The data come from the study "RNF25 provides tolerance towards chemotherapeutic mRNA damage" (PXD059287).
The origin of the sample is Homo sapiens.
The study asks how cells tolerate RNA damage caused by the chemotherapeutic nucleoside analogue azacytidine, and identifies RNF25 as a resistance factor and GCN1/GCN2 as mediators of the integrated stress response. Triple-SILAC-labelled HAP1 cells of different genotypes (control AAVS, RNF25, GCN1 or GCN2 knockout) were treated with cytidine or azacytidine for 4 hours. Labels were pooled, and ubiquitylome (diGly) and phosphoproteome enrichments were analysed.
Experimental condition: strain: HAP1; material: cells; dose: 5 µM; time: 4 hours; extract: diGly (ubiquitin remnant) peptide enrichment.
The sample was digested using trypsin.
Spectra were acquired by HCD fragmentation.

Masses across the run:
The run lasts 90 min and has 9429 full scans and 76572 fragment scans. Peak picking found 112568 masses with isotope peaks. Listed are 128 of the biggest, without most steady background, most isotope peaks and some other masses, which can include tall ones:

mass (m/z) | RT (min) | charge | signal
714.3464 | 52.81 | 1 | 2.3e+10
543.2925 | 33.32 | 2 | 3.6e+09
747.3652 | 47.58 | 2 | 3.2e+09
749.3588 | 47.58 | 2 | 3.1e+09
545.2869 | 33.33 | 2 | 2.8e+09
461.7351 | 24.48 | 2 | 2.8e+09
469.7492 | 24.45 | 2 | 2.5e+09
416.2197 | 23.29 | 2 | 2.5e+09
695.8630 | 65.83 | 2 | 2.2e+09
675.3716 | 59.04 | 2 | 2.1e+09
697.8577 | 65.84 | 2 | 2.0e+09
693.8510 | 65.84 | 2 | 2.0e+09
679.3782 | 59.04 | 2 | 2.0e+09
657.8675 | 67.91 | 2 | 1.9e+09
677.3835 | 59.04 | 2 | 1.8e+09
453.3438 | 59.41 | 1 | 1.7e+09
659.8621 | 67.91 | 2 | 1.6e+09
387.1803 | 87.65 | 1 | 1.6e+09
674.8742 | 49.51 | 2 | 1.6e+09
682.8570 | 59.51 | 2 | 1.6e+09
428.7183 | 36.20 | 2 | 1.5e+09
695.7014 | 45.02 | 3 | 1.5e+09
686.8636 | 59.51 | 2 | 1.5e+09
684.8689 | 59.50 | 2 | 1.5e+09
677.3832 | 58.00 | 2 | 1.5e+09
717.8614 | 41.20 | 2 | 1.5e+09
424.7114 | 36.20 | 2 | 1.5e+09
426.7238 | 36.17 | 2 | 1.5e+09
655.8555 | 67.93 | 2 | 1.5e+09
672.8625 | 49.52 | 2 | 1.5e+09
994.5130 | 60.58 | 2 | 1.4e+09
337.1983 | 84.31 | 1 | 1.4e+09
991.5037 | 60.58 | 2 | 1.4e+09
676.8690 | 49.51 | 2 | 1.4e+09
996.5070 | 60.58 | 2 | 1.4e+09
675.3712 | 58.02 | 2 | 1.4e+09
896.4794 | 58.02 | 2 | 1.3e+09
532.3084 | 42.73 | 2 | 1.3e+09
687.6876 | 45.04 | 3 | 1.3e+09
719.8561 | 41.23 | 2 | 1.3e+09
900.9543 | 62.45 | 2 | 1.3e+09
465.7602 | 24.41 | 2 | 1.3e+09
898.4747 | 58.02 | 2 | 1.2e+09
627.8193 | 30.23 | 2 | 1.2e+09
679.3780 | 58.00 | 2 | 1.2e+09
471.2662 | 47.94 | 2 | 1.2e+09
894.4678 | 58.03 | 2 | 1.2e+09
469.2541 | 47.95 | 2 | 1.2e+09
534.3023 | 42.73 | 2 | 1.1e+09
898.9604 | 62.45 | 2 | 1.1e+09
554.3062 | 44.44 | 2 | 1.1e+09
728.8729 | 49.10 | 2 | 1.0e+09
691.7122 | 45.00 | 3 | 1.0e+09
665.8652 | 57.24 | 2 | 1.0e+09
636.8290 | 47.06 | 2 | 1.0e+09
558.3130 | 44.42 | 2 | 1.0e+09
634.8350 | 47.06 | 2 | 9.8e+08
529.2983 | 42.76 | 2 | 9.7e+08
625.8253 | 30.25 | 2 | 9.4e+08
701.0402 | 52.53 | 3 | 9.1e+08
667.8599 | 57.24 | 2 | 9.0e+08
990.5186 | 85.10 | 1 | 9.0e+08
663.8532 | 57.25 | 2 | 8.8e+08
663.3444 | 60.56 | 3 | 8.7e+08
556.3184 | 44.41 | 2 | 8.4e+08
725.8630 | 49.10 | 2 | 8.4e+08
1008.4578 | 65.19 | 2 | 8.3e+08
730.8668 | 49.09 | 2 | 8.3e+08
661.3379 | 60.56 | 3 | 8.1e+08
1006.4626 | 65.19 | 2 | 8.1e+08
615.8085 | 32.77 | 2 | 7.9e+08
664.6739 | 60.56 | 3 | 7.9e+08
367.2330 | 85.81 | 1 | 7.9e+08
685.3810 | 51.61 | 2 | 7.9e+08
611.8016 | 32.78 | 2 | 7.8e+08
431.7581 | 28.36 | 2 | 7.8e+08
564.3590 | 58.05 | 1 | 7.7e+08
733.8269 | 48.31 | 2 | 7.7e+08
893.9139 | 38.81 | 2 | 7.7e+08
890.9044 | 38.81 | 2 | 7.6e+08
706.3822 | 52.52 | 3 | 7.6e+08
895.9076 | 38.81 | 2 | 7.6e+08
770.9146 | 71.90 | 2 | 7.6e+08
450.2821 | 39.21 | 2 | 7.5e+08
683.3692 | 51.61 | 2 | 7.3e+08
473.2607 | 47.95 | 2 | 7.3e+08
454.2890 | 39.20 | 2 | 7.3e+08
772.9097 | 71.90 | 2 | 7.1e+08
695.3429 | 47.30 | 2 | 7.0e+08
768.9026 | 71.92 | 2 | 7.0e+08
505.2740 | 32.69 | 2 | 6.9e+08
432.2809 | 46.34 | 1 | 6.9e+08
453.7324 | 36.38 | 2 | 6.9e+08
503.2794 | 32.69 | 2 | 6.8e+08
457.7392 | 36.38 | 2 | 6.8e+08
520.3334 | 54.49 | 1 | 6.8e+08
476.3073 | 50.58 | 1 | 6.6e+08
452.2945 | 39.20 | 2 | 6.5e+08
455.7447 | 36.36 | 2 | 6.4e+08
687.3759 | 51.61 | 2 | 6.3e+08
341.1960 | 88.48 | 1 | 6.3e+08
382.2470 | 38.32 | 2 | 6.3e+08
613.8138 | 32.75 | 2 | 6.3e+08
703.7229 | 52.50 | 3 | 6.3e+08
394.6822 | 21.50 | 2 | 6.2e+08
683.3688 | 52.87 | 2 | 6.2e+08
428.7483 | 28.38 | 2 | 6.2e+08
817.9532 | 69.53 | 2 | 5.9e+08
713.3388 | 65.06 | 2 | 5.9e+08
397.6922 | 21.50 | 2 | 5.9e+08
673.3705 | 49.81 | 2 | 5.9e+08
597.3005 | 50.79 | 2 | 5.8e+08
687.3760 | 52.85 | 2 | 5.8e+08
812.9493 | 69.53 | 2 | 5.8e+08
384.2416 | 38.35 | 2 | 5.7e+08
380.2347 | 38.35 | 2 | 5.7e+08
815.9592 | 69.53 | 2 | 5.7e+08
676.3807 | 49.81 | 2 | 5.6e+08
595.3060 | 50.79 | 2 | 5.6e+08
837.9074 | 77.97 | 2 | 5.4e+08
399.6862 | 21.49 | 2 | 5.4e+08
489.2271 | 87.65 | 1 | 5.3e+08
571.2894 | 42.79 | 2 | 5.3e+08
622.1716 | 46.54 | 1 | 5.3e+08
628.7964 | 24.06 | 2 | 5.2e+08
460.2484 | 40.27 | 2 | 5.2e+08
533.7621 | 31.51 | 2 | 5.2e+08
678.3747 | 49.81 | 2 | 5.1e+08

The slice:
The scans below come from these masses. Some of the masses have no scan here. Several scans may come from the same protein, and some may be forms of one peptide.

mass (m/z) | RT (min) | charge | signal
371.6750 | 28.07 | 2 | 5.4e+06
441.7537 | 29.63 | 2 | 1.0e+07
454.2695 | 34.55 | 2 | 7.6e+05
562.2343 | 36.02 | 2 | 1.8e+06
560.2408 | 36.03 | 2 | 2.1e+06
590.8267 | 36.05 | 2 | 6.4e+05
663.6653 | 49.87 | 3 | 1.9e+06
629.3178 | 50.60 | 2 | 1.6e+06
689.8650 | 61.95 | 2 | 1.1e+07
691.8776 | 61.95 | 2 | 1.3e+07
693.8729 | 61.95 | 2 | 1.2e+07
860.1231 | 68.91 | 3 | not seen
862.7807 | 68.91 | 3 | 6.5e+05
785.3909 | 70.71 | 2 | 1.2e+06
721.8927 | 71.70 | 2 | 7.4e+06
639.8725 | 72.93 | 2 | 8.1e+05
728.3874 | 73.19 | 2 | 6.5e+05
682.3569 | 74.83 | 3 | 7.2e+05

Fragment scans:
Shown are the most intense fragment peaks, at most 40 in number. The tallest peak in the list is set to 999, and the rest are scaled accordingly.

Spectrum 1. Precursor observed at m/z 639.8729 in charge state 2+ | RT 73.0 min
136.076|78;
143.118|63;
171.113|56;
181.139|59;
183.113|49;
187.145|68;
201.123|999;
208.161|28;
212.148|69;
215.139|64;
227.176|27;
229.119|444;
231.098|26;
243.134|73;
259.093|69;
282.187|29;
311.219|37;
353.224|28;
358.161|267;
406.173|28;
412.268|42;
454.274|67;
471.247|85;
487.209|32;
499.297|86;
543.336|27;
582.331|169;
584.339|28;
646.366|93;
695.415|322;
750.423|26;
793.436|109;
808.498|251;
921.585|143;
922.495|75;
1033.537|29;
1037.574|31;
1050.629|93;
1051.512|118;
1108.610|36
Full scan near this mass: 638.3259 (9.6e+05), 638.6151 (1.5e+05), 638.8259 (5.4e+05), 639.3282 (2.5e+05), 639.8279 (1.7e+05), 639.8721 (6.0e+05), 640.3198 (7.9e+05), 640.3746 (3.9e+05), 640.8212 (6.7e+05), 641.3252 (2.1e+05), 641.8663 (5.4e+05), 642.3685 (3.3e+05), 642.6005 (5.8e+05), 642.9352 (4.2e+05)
Interpreted peaks:
181.139	y1+ +R(+6.02)
282.187	y2+ +T
353.224	y3+ +A
454.274	y4+ +T
582.331	y5+ +Q
695.415	y6+ +I
808.498	y7+ +L
921.585	y8+ +L
1050.629	y9+ +E
229.119	b2+ +DL
358.161	b3+ +E
471.247	b4+ +L
201.123	a2+
215.139	internal LE-CO
227.176	internal LL
243.134	internal LE
Rank 1: DLELLIQTATR(+6.02)
Est. probability: 99%
Other possibilities: none in contention
Source protein: Nucleobindin-1 (NUCB1, Q02818)

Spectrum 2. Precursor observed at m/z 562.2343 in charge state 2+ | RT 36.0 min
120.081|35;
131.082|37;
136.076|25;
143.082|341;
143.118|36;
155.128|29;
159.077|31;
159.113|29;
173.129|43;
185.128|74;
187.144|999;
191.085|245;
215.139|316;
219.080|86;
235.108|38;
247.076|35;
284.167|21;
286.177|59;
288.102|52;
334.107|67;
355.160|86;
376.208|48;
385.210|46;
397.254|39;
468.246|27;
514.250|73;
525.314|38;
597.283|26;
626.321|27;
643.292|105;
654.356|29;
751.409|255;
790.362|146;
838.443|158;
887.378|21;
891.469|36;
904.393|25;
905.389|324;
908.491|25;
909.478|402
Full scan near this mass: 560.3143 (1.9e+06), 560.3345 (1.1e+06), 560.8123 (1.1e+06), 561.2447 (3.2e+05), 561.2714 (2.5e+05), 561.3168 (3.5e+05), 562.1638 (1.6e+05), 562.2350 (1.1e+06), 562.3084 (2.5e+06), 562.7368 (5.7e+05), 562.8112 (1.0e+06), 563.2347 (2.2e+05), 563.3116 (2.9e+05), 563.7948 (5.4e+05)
Interpreted peaks:
185.128	y1+ +R(+10.01)
385.210	y3+ +AE
514.250	y4+ +E
643.292	y5+ +E
790.362	y6+ +F
905.389	y7+ +D
219.080	b2+ +SM
334.107	b3+ +D
887.378	y7-H2O+
191.085	a2+
120.081	Imm-F
Rank 1: SMDFEEAER(+10.01)
Est. probability: 99%
Other possibilities: none in contention
Source protein: Thioredoxin-like protein 1 (TXNL1, O43396)

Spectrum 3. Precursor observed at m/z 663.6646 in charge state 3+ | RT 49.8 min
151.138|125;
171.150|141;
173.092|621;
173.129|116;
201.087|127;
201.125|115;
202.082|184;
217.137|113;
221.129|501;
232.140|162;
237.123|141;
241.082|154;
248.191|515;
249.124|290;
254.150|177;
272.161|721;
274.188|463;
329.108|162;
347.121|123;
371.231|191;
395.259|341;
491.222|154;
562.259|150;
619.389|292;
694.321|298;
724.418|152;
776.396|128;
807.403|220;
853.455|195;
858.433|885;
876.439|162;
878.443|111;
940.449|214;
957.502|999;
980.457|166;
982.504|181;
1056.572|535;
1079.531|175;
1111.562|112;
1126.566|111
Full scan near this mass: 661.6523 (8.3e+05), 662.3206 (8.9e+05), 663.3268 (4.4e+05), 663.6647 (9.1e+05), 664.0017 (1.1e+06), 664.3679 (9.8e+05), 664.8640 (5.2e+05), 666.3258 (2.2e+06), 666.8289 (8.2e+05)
Interpreted peaks:
232.140	y2+ +GR
491.222	y5+ +GSD
562.259	y6+ +A
776.396	y8+ +LT
347.121	b4+
329.108	b4-H2O+
Rank 1: DSSGVPVSK(+114.04)ELLTAGSDGR
Est. probability: 90%
Other possibilities: none in contention
Source protein: NOP protein chaperone 1 (NOPCHAP1, Q8N5I9)

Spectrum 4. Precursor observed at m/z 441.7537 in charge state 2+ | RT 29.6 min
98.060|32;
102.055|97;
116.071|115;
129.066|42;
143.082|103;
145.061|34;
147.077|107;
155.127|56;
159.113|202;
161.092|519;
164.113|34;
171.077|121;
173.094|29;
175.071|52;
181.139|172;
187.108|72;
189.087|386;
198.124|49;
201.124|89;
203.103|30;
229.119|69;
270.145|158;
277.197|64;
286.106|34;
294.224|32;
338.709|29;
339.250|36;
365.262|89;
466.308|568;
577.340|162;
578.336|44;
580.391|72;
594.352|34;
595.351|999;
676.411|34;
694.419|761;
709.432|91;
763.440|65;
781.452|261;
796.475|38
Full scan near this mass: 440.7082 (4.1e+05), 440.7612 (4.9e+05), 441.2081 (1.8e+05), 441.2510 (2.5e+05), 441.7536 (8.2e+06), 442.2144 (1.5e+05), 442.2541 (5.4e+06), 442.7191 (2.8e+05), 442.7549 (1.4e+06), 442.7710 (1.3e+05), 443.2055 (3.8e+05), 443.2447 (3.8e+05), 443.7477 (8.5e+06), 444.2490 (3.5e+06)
Interpreted peaks:
181.139	y1+ +R(+6.02)
294.224	y2+ +L
365.262	y3+ +A
466.308	y4+ +T
595.351	y5+ +E
694.419	y6+ +V
781.452	y7+ +S
189.087	b2+ +TS
164.113	y1-NH3+
277.197	y2-NH3+
577.340	y5-H2O+
676.411	y6-H2O+
338.709	y6-H2O++
763.440	y7-H2O+
171.077	b2-H2O+
270.145	b3-H2O+
161.092	a2+
159.113	internal SV-CO
173.094	internal TA
187.108	internal SV
201.124	internal VE-CO
229.119	internal VE
102.055	Imm-E
Rank 1: TSVETALR(+6.02)
Est. probability: 99%
Other possibilities: none in contention
Source protein: F-actin-capping protein subunit alpha-2 (CAPZA2, P47755)

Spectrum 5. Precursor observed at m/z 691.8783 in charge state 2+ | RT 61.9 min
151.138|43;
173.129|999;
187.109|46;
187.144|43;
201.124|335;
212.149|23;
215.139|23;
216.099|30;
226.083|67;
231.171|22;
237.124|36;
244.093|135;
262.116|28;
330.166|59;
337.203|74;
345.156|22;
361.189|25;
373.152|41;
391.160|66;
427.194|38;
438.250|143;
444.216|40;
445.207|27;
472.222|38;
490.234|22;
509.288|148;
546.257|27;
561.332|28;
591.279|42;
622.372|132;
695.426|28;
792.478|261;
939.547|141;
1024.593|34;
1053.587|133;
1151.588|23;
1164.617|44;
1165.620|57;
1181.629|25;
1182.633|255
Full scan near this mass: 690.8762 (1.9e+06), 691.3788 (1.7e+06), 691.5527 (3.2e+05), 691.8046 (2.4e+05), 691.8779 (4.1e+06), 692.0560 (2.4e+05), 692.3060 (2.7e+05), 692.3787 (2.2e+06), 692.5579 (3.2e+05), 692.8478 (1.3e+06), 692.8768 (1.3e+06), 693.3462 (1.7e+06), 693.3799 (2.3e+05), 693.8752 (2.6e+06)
Interpreted peaks:
151.138	y1+ +K(+4.03)
337.203	y3+ +GE
438.250	y4+ +T
509.288	y5+ +A
622.372	y6+ +L
792.478	y8+ +VA
939.547	y9+ +F
1053.587	y10+ +N
1182.633	y11+ +E
201.124	b2+ +TV
330.166	b3+ +E
591.279	b5+ +NF
1164.617	y11-H2O+
173.129	a2+
216.099	internal EN-CO
226.083	internal EN-H2O
244.093	internal EN
361.189	internal NFV
373.152	internal ENF-H2O
391.160	internal ENF
490.234	internal VENF
1165.620	y11-H2O+ iso1
Rank 1: TVENFVALATGEK(+4.03)
Est. probability: 99%
Other possibilities: none in contention
Source protein: Peptidyl-prolyl cis-trans isomerase C (PPIC, P45877)

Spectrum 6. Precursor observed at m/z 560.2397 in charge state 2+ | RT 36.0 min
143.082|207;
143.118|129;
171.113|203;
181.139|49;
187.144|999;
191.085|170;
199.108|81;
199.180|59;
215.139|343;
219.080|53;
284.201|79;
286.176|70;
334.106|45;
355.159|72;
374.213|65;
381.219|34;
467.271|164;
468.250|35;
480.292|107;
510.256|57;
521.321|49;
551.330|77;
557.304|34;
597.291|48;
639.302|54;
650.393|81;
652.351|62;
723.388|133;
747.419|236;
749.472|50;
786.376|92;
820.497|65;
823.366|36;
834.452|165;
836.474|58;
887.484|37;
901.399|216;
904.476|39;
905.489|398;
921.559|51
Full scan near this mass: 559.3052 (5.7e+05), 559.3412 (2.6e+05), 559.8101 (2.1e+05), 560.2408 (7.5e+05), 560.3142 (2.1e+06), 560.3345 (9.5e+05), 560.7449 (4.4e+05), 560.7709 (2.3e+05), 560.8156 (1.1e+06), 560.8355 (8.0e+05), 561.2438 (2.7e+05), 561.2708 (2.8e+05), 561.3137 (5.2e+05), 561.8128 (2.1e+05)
Against scan 2, this peptide measures about 3.99 Da lighter. Recurring here: scan 2's b2+ and b3+. Moved by the same mass: scan 2's y1+ to 181.139, y3+ to 381.219, y4+ to 510.256, y5+ to 639.302, y6+ to 786.376.
Interpreted peaks:
181.139	y1+ +R(+6.02)
381.219	y3+ +AE
510.256	y4+ +E
639.302	y5+ +E
786.376	y6+ +F
901.399	y7+ +D
219.080	b2+ +SM
334.106	b3+ +D
191.085	a2+
Rank 1: SMDFEEAER(+6.02)
Est. probability: 95%
Other possibilities: none in contention
Source protein: Thioredoxin-like protein 1 (TXNL1, O43396)

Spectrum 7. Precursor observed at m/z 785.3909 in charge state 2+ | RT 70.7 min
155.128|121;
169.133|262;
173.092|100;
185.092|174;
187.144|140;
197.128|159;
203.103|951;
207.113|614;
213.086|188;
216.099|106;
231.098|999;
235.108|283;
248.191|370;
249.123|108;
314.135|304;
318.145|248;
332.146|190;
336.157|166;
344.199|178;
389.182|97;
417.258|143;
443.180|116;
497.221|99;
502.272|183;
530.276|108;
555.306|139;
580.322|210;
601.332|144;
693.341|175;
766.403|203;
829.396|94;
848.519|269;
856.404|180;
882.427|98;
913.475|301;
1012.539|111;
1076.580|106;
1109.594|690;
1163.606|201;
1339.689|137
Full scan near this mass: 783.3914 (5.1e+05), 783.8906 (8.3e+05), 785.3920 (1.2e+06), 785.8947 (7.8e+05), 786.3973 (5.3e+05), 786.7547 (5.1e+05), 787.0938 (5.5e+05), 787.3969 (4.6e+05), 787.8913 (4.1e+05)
Interpreted peaks:
155.128	y1+ +K(+8.01)
417.258	y3+ +YV
580.322	y4+ +Y
766.403	y5+ +W
913.475	y6+ +F
1012.539	y7+ +V
1109.594	y8+ +P
555.306	y8++
1339.689	y10+ +TE
231.098	b2+ +TE
332.146	b3+ +T
213.086	b2-H2O+
314.135	b3-H2O+
443.180	b4-H2O+
203.103	a2+
169.133	internal PV-CO
197.128	internal PV
344.199	internal PVF
497.221	internal FWY
530.276	internal PVFW
693.341	internal PVFWY
856.404	internal PVFWYY
Rank 1: TETEPVFWYYVK(+8.01)
Est. probability: 99%
Other possibilities: none in contention
Source protein: Sorting nexin-29 (SNX29, Q8TEQ0)

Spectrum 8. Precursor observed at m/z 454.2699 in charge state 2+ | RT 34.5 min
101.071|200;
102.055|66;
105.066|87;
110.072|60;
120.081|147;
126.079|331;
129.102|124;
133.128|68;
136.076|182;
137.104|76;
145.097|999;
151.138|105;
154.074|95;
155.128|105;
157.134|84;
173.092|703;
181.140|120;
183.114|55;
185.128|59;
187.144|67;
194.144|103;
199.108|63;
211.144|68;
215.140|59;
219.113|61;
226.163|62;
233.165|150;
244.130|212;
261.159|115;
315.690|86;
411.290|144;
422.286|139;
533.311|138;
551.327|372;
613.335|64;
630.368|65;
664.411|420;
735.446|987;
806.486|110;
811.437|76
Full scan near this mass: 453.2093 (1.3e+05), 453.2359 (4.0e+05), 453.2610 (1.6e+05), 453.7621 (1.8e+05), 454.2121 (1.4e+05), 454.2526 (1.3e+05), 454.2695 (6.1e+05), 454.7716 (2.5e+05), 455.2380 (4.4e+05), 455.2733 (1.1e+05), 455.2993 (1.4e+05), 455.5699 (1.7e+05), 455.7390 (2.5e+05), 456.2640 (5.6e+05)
Interpreted peaks:
181.140	y1+ +R(+6.02)
422.286	y3+ +QL
551.327	y4+ +E
664.411	y5+ +L
735.446	y6+ +A
806.486	y7+ +A
173.092	b2+ +TA
244.130	b3+ +A
533.311	y4-H2O+
145.097	a2+
157.134	internal AL-CO
185.128	internal AL
101.071	Imm-Q
102.055	Imm-E
Rank 1: TAALEQLR(+6.02)
Est. probability: 99%
Other possibilities: none in contention
Source protein: AT-rich interactive domain-containing protein 3B (ARID3B, Q8IVW6)

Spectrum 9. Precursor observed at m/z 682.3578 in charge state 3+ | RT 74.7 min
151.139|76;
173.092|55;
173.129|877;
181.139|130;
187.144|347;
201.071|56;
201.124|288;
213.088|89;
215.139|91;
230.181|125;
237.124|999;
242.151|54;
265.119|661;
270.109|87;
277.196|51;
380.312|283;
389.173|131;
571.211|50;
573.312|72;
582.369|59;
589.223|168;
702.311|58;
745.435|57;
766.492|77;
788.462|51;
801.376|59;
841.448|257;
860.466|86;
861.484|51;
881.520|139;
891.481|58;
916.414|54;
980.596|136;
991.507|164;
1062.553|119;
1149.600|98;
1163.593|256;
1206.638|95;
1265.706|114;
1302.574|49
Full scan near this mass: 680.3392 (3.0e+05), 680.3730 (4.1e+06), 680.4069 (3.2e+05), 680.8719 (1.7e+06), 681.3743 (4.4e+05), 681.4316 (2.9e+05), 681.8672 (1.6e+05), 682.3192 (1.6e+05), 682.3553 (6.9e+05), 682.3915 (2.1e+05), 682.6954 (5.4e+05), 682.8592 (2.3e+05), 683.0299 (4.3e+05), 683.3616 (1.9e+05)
Interpreted peaks:
151.139	y1+ +K(+4.03)
380.312	y3+ +PK(+4.03)
582.369	y5+ +SD
766.492	y7+ +AL
881.520	y8+ +D
980.596	y9+ +V
1265.706	y12+ +GDI
841.448	y16++
265.119	b2+ +TY
237.124	a2+
173.129	internal LS-CO
201.124	internal LS
213.088	internal PD
230.181	internal PK(+4.03)
270.109	internal PDG
589.223	internal PDGFGD
Rank 1: TYVPDGFGDIVDALSDPK(+4.03)K(+4.03)
Est. probability: 99%
Other possibilities: none in contention
Source protein: 1-phosphatidylinositol 4,5-bisphosphate phosphodiesterase beta-4 (PLCB4, Q15147)

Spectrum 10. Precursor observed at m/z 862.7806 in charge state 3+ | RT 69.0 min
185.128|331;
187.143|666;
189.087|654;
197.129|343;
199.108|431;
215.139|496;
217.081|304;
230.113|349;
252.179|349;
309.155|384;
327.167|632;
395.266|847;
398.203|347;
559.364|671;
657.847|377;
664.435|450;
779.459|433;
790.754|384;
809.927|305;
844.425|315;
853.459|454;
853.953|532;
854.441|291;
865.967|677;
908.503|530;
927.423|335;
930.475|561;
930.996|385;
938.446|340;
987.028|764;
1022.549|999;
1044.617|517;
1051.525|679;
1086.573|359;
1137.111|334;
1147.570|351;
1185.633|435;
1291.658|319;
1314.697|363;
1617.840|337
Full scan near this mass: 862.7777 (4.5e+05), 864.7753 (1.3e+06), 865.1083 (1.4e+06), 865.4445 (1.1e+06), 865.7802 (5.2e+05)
Interpreted peaks:
185.128	y1+ +R(+10.01)
395.266	y3+ +PL
664.435	y6+ +GIV
779.459	y7+ +D
908.503	y8+ +E
1044.617	y9+ +K(+8.01)
1617.840	y14+
865.967	y15++ +L
930.475	y16++ +E
987.028	y17++ +L
1022.549	y18++ +A
1086.573	y19++ +Q
1137.111	y20++ +T
1185.633	y21++ +P
790.754	y21+++
217.081	b2+ +SE
189.087	a2+
187.143	internal LT-CO
197.129	internal VP
199.108	internal PT
215.139	internal LT
230.113	internal TQ
309.155	internal PTQ-H2O
327.167	internal PTQ
398.203	internal PTQA
Rank 1: SEPTQALELTEDDIK(+8.01)EDGIVPLR(+10.01)
Est. probability: 99%
Other possibilities: none in contention
Source protein: Thioredoxin-like protein 1 (TXNL1, O43396)

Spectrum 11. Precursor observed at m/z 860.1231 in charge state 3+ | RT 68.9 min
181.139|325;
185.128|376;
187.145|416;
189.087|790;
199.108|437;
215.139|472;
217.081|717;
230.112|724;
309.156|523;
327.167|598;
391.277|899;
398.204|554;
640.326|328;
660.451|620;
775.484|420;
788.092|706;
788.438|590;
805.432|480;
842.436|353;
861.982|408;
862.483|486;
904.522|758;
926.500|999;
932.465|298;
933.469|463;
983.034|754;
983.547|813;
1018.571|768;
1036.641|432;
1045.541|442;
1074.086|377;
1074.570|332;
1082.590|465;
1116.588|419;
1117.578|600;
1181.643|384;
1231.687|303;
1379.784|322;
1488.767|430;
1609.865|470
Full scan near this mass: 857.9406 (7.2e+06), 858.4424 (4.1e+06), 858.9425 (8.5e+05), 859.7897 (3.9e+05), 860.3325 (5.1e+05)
Compared with scan 10, this peptide measures about 7.97 Da lighter. Recurring here: scan 10's b2+. Shifted by that mass, divided by the ion's charge: that scan's y9+ to 1036.641, y14+ to 1609.865, y15++ to 861.982, y16++ to 926.500, y17++ to 983.034.
Interpreted peaks:
181.139	y1+ +R(+6.02)
391.277	y3+ +PL
660.451	y6+ +GIV
775.484	y7+ +D
904.522	y8+ +E
1036.641	y9+ +K(+4.03)
1379.784	y12+ +DDI
1609.865	y14+ +TE
805.432	y14++
861.982	y15++ +L
926.500	y16++ +E
983.034	y17++ +L
1018.571	y18++ +A
1082.590	y19++ +Q
1181.643	y21++ +PT
788.092	y21+++
217.081	b2+ +SE
1074.086	y19-NH3++
189.087	a2+
185.128	internal AL
187.145	internal LT-CO
199.108	internal PT
215.139	internal LT
230.112	internal TQ
309.156	internal PTQ-H2O
327.167	internal PTQ
398.204	internal PTQA
862.483	y15++ iso1
Rank 1: SEPTQALELTEDDIK(+4.03)EDGIVPLR(+6.02)
Est. probability: 99%
Other possibilities: none in contention
Source protein: Thioredoxin-like protein 1 (TXNL1, O43396)

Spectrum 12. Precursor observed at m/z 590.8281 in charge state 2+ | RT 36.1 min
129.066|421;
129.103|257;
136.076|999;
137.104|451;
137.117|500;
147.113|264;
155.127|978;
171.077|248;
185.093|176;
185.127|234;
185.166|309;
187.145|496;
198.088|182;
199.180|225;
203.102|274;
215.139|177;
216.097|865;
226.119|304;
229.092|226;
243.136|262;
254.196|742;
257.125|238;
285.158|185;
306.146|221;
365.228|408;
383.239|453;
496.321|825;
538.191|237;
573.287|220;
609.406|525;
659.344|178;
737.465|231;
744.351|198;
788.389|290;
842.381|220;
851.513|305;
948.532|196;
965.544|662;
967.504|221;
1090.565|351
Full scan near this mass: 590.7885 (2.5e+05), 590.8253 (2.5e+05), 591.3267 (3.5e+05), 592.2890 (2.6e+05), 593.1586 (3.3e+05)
Interpreted peaks:
155.127	y1+ +K(+8.01)
254.196	y2+ +V
383.239	y3+ +E
496.321	y4+ +L
609.406	y5+ +I
737.465	y6+ +Q
851.513	y7+ +N
965.544	y8+ +N
216.097	b2+ +TN
137.117	y1-H2O+
365.228	y3-H2O+
948.532	y8-NH3+
198.088	b2-H2O+
215.139	internal LE-CO
229.092	internal NN
243.136	internal LE
Rank 1: TNNNQILEVK(+8.01)
Est. probability: 99%
Other possibilities: none in contention
Source protein: Protein AF-9 (MLLT3, P42568)

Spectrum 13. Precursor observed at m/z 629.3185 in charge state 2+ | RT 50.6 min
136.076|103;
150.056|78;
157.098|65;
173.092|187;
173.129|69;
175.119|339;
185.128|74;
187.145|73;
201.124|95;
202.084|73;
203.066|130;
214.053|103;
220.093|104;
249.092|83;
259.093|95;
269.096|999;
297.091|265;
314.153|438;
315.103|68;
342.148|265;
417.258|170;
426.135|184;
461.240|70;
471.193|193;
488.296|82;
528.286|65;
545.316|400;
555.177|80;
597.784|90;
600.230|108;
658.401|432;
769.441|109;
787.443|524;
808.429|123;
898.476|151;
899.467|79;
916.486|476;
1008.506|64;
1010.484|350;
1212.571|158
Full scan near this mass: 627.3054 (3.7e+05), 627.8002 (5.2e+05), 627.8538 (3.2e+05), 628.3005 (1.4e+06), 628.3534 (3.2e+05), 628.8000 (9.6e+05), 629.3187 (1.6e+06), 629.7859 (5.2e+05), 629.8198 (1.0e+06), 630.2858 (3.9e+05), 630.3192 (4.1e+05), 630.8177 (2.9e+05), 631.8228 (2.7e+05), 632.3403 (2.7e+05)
Interpreted peaks:
175.119	y1+ +R
417.258	y2+ +K[+114.0429]
545.316	y3+ +Q
658.401	y4+ +L
787.443	y5+ +E
916.486	y6+ +E
342.148	b2+ +C[+125.0477]L
471.193	b3+ +E
600.230	b4+ +E
528.286	y3-NH3+
898.476	y6-H2O+
899.467	y6-NH3+
314.153	a2+
259.093	internal EE
Rank 1: C[+125.0477]LEELQK[+114.0429]R
Est. probability: 90%
Other possibilities: none in contention
Source protein: Proteasome subunit beta type-2 (PSMB2, P49721)

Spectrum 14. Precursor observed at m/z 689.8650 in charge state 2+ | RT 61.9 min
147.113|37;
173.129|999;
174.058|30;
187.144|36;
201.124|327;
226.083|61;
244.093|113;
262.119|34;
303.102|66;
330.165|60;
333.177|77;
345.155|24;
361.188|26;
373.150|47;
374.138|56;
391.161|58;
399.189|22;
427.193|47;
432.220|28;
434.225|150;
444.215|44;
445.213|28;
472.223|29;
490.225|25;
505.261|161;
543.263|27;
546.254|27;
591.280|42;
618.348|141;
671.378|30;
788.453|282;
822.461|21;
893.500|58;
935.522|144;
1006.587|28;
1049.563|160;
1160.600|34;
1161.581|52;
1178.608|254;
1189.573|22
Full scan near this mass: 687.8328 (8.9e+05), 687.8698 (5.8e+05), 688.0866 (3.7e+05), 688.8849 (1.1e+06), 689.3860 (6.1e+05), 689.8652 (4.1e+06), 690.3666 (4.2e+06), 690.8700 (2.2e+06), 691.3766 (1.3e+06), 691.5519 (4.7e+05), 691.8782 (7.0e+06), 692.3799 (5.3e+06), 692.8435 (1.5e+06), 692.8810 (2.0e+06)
Relative to scan 5, this peptide measures about 4.03 Da lighter. Shared peaks include that scan's b2+, b3+ and b5+. Moved by the same mass: scan 5's y1+ to 147.113, y3+ to 333.177, y4+ to 434.225, y5+ to 505.261, y6+ to 618.348.
Interpreted peaks:
147.113	y1+ +K
333.177	y3+ +GE
434.225	y4+ +T
505.261	y5+ +A
618.348	y6+ +L
788.453	y8+ +VA
935.522	y9+ +F
1049.563	y10+ +N
1178.608	y11+ +E
201.124	b2+ +TV
330.165	b3+ +E
444.215	b4+ +N
591.280	b5+ +F
671.378	y7-H2O+
1160.600	y11-H2O+
1161.581	y11-NH3+
173.129	a2+
226.083	internal EN-H2O
244.093	internal EN
262.119	internal NF
361.188	internal NFV
373.150	internal ENF-H2O
391.161	internal ENF
Rank 1: TVENFVALATGEK
Est. probability: 99%
Other possibilities: none in contention
Source protein: Peptidyl-prolyl cis-trans isomerase C (PPIC, P45877)

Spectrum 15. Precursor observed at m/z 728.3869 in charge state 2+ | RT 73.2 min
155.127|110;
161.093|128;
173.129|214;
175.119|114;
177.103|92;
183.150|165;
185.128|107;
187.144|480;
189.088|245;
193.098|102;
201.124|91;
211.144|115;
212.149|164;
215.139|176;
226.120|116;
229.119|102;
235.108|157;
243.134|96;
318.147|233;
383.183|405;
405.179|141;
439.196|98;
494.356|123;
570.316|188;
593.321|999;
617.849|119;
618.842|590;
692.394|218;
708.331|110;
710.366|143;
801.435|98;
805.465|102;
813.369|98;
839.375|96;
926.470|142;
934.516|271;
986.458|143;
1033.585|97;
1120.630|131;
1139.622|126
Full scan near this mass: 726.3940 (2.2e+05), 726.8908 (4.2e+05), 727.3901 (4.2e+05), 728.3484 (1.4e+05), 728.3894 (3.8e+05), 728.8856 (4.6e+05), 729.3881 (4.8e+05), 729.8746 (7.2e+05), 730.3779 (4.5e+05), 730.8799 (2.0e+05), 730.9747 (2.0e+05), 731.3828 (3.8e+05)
Interpreted peaks:
155.127	y1+ +K[+8.0142]
383.183	y2+ +C[+125.0477]
593.321	y4+ +PI
692.394	y5+ +V
934.516	y7+ +EI
1033.585	y8+ +V
189.088	b2+ +ST
318.147	b3-H2O+
405.179	b4-H2O+
161.093	a2+
183.150	internal PI-CO
201.124	internal VE-CO
211.144	internal PI
215.139	internal EI-CO
229.119	internal VE
235.108	internal FS
243.134	internal EI
Rank 1: STFSVEIVPIC[+125.0477]K[+8.0142]
Est. probability: 90%
Other possibilities: none in contention
Source protein: 60S ribosomal export protein NMD3 (NMD3, Q96D46)

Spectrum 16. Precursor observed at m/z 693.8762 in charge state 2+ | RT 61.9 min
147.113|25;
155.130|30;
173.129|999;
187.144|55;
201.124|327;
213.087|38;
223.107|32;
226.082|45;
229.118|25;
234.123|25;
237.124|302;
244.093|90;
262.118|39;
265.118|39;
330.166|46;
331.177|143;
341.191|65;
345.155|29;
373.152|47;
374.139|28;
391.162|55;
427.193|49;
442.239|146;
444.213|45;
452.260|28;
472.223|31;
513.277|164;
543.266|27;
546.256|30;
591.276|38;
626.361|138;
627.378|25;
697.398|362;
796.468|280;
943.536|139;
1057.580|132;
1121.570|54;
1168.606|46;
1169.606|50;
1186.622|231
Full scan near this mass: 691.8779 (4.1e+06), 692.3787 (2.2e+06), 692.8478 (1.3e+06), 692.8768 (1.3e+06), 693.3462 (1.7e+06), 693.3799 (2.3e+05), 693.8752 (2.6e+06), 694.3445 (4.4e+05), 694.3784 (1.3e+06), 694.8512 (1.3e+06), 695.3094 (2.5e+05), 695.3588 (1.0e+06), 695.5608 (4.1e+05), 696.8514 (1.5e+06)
Compared with scan 14, this peptide measures about 8.02 Da heavier. The peaks in common include scan 14's b2+, b3+, b4+ and b5+. Shifted by that mass: that scan's y1+ to 155.130, y3+ to 341.191, y4+ to 442.239, y5+ to 513.277, y6+ to 626.361.
Interpreted peaks:
155.130	y1+ +K(+8.01)
341.191	y3+ +GE
442.239	y4+ +T
513.277	y5+ +A
626.361	y6+ +L
697.398	y7+ +A
796.468	y8+ +V
943.536	y9+ +F
1057.580	y10+ +N
1186.622	y11+ +E
201.124	b2+ +TV
330.166	b3+ +E
444.213	b4+ +N
591.276	b5+ +F
1168.606	y11-H2O+
1169.606	y11-NH3+
173.129	a2+
226.082	internal EN-H2O
229.118	internal VE
234.123	internal NF-CO
244.093	internal EN
262.118	internal NF
373.152	internal ENF-H2O
391.162	internal ENF
Rank 1: TVENFVALATGEK(+8.01)
Est. probability: 99%
Other possibilities: none in contention
Source protein: Peptidyl-prolyl cis-trans isomerase C (PPIC, P45877)

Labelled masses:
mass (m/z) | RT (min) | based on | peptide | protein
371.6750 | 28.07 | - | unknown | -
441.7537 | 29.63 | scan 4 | TSVETALR(+6.02) | CAPZA2
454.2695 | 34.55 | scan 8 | TAALEQLR(+6.02) | ARID3B
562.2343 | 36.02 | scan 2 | SMDFEEAER(+10.01) | TXNL1
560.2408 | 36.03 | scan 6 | SMDFEEAER(+6.02) | TXNL1
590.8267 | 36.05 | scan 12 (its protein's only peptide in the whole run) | TNNNQILEVK(+8.01) | MLLT3 (rests on one peptide)
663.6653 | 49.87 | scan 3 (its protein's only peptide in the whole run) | DSSGVPVSK(+114.04)ELLTAGSDGR | NOPCHAP1 (rests on one peptide)
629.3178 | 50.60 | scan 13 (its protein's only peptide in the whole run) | C[+125.0477]LEELQK[+114.0429]R | PSMB2 (rests on one peptide)
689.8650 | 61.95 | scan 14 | TVENFVALATGEK | PPIC
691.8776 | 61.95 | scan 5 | TVENFVALATGEK(+4.03) | PPIC
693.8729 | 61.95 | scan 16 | TVENFVALATGEK(+8.01) | PPIC
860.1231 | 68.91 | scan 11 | SEPTQALELTEDDIK(+4.03)EDGIVPLR(+6.02) | TXNL1
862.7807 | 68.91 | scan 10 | SEPTQALELTEDDIK(+8.01)EDGIVPLR(+10.01) | TXNL1
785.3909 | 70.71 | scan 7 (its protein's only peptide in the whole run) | TETEPVFWYYVK(+8.01) | SNX29 (rests on one peptide)
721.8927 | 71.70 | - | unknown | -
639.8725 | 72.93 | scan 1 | DLELLIQTATR(+6.02) | NUCB1
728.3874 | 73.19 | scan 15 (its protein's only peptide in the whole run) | STFSVEIVPIC[+125.0477]K[+8.0142] | NMD3 (rests on one peptide)
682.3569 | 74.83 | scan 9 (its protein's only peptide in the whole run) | TYVPDGFGDIVDALSDPK(+4.03)K(+4.03) | PLCB4 (rests on one peptide)

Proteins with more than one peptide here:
- Scans 2, 6, 10 and 11: 2 peptides of Thioredoxin-like protein 1 (TXNL1, O43396). These scans cover residues 203-234 of its 289 residues.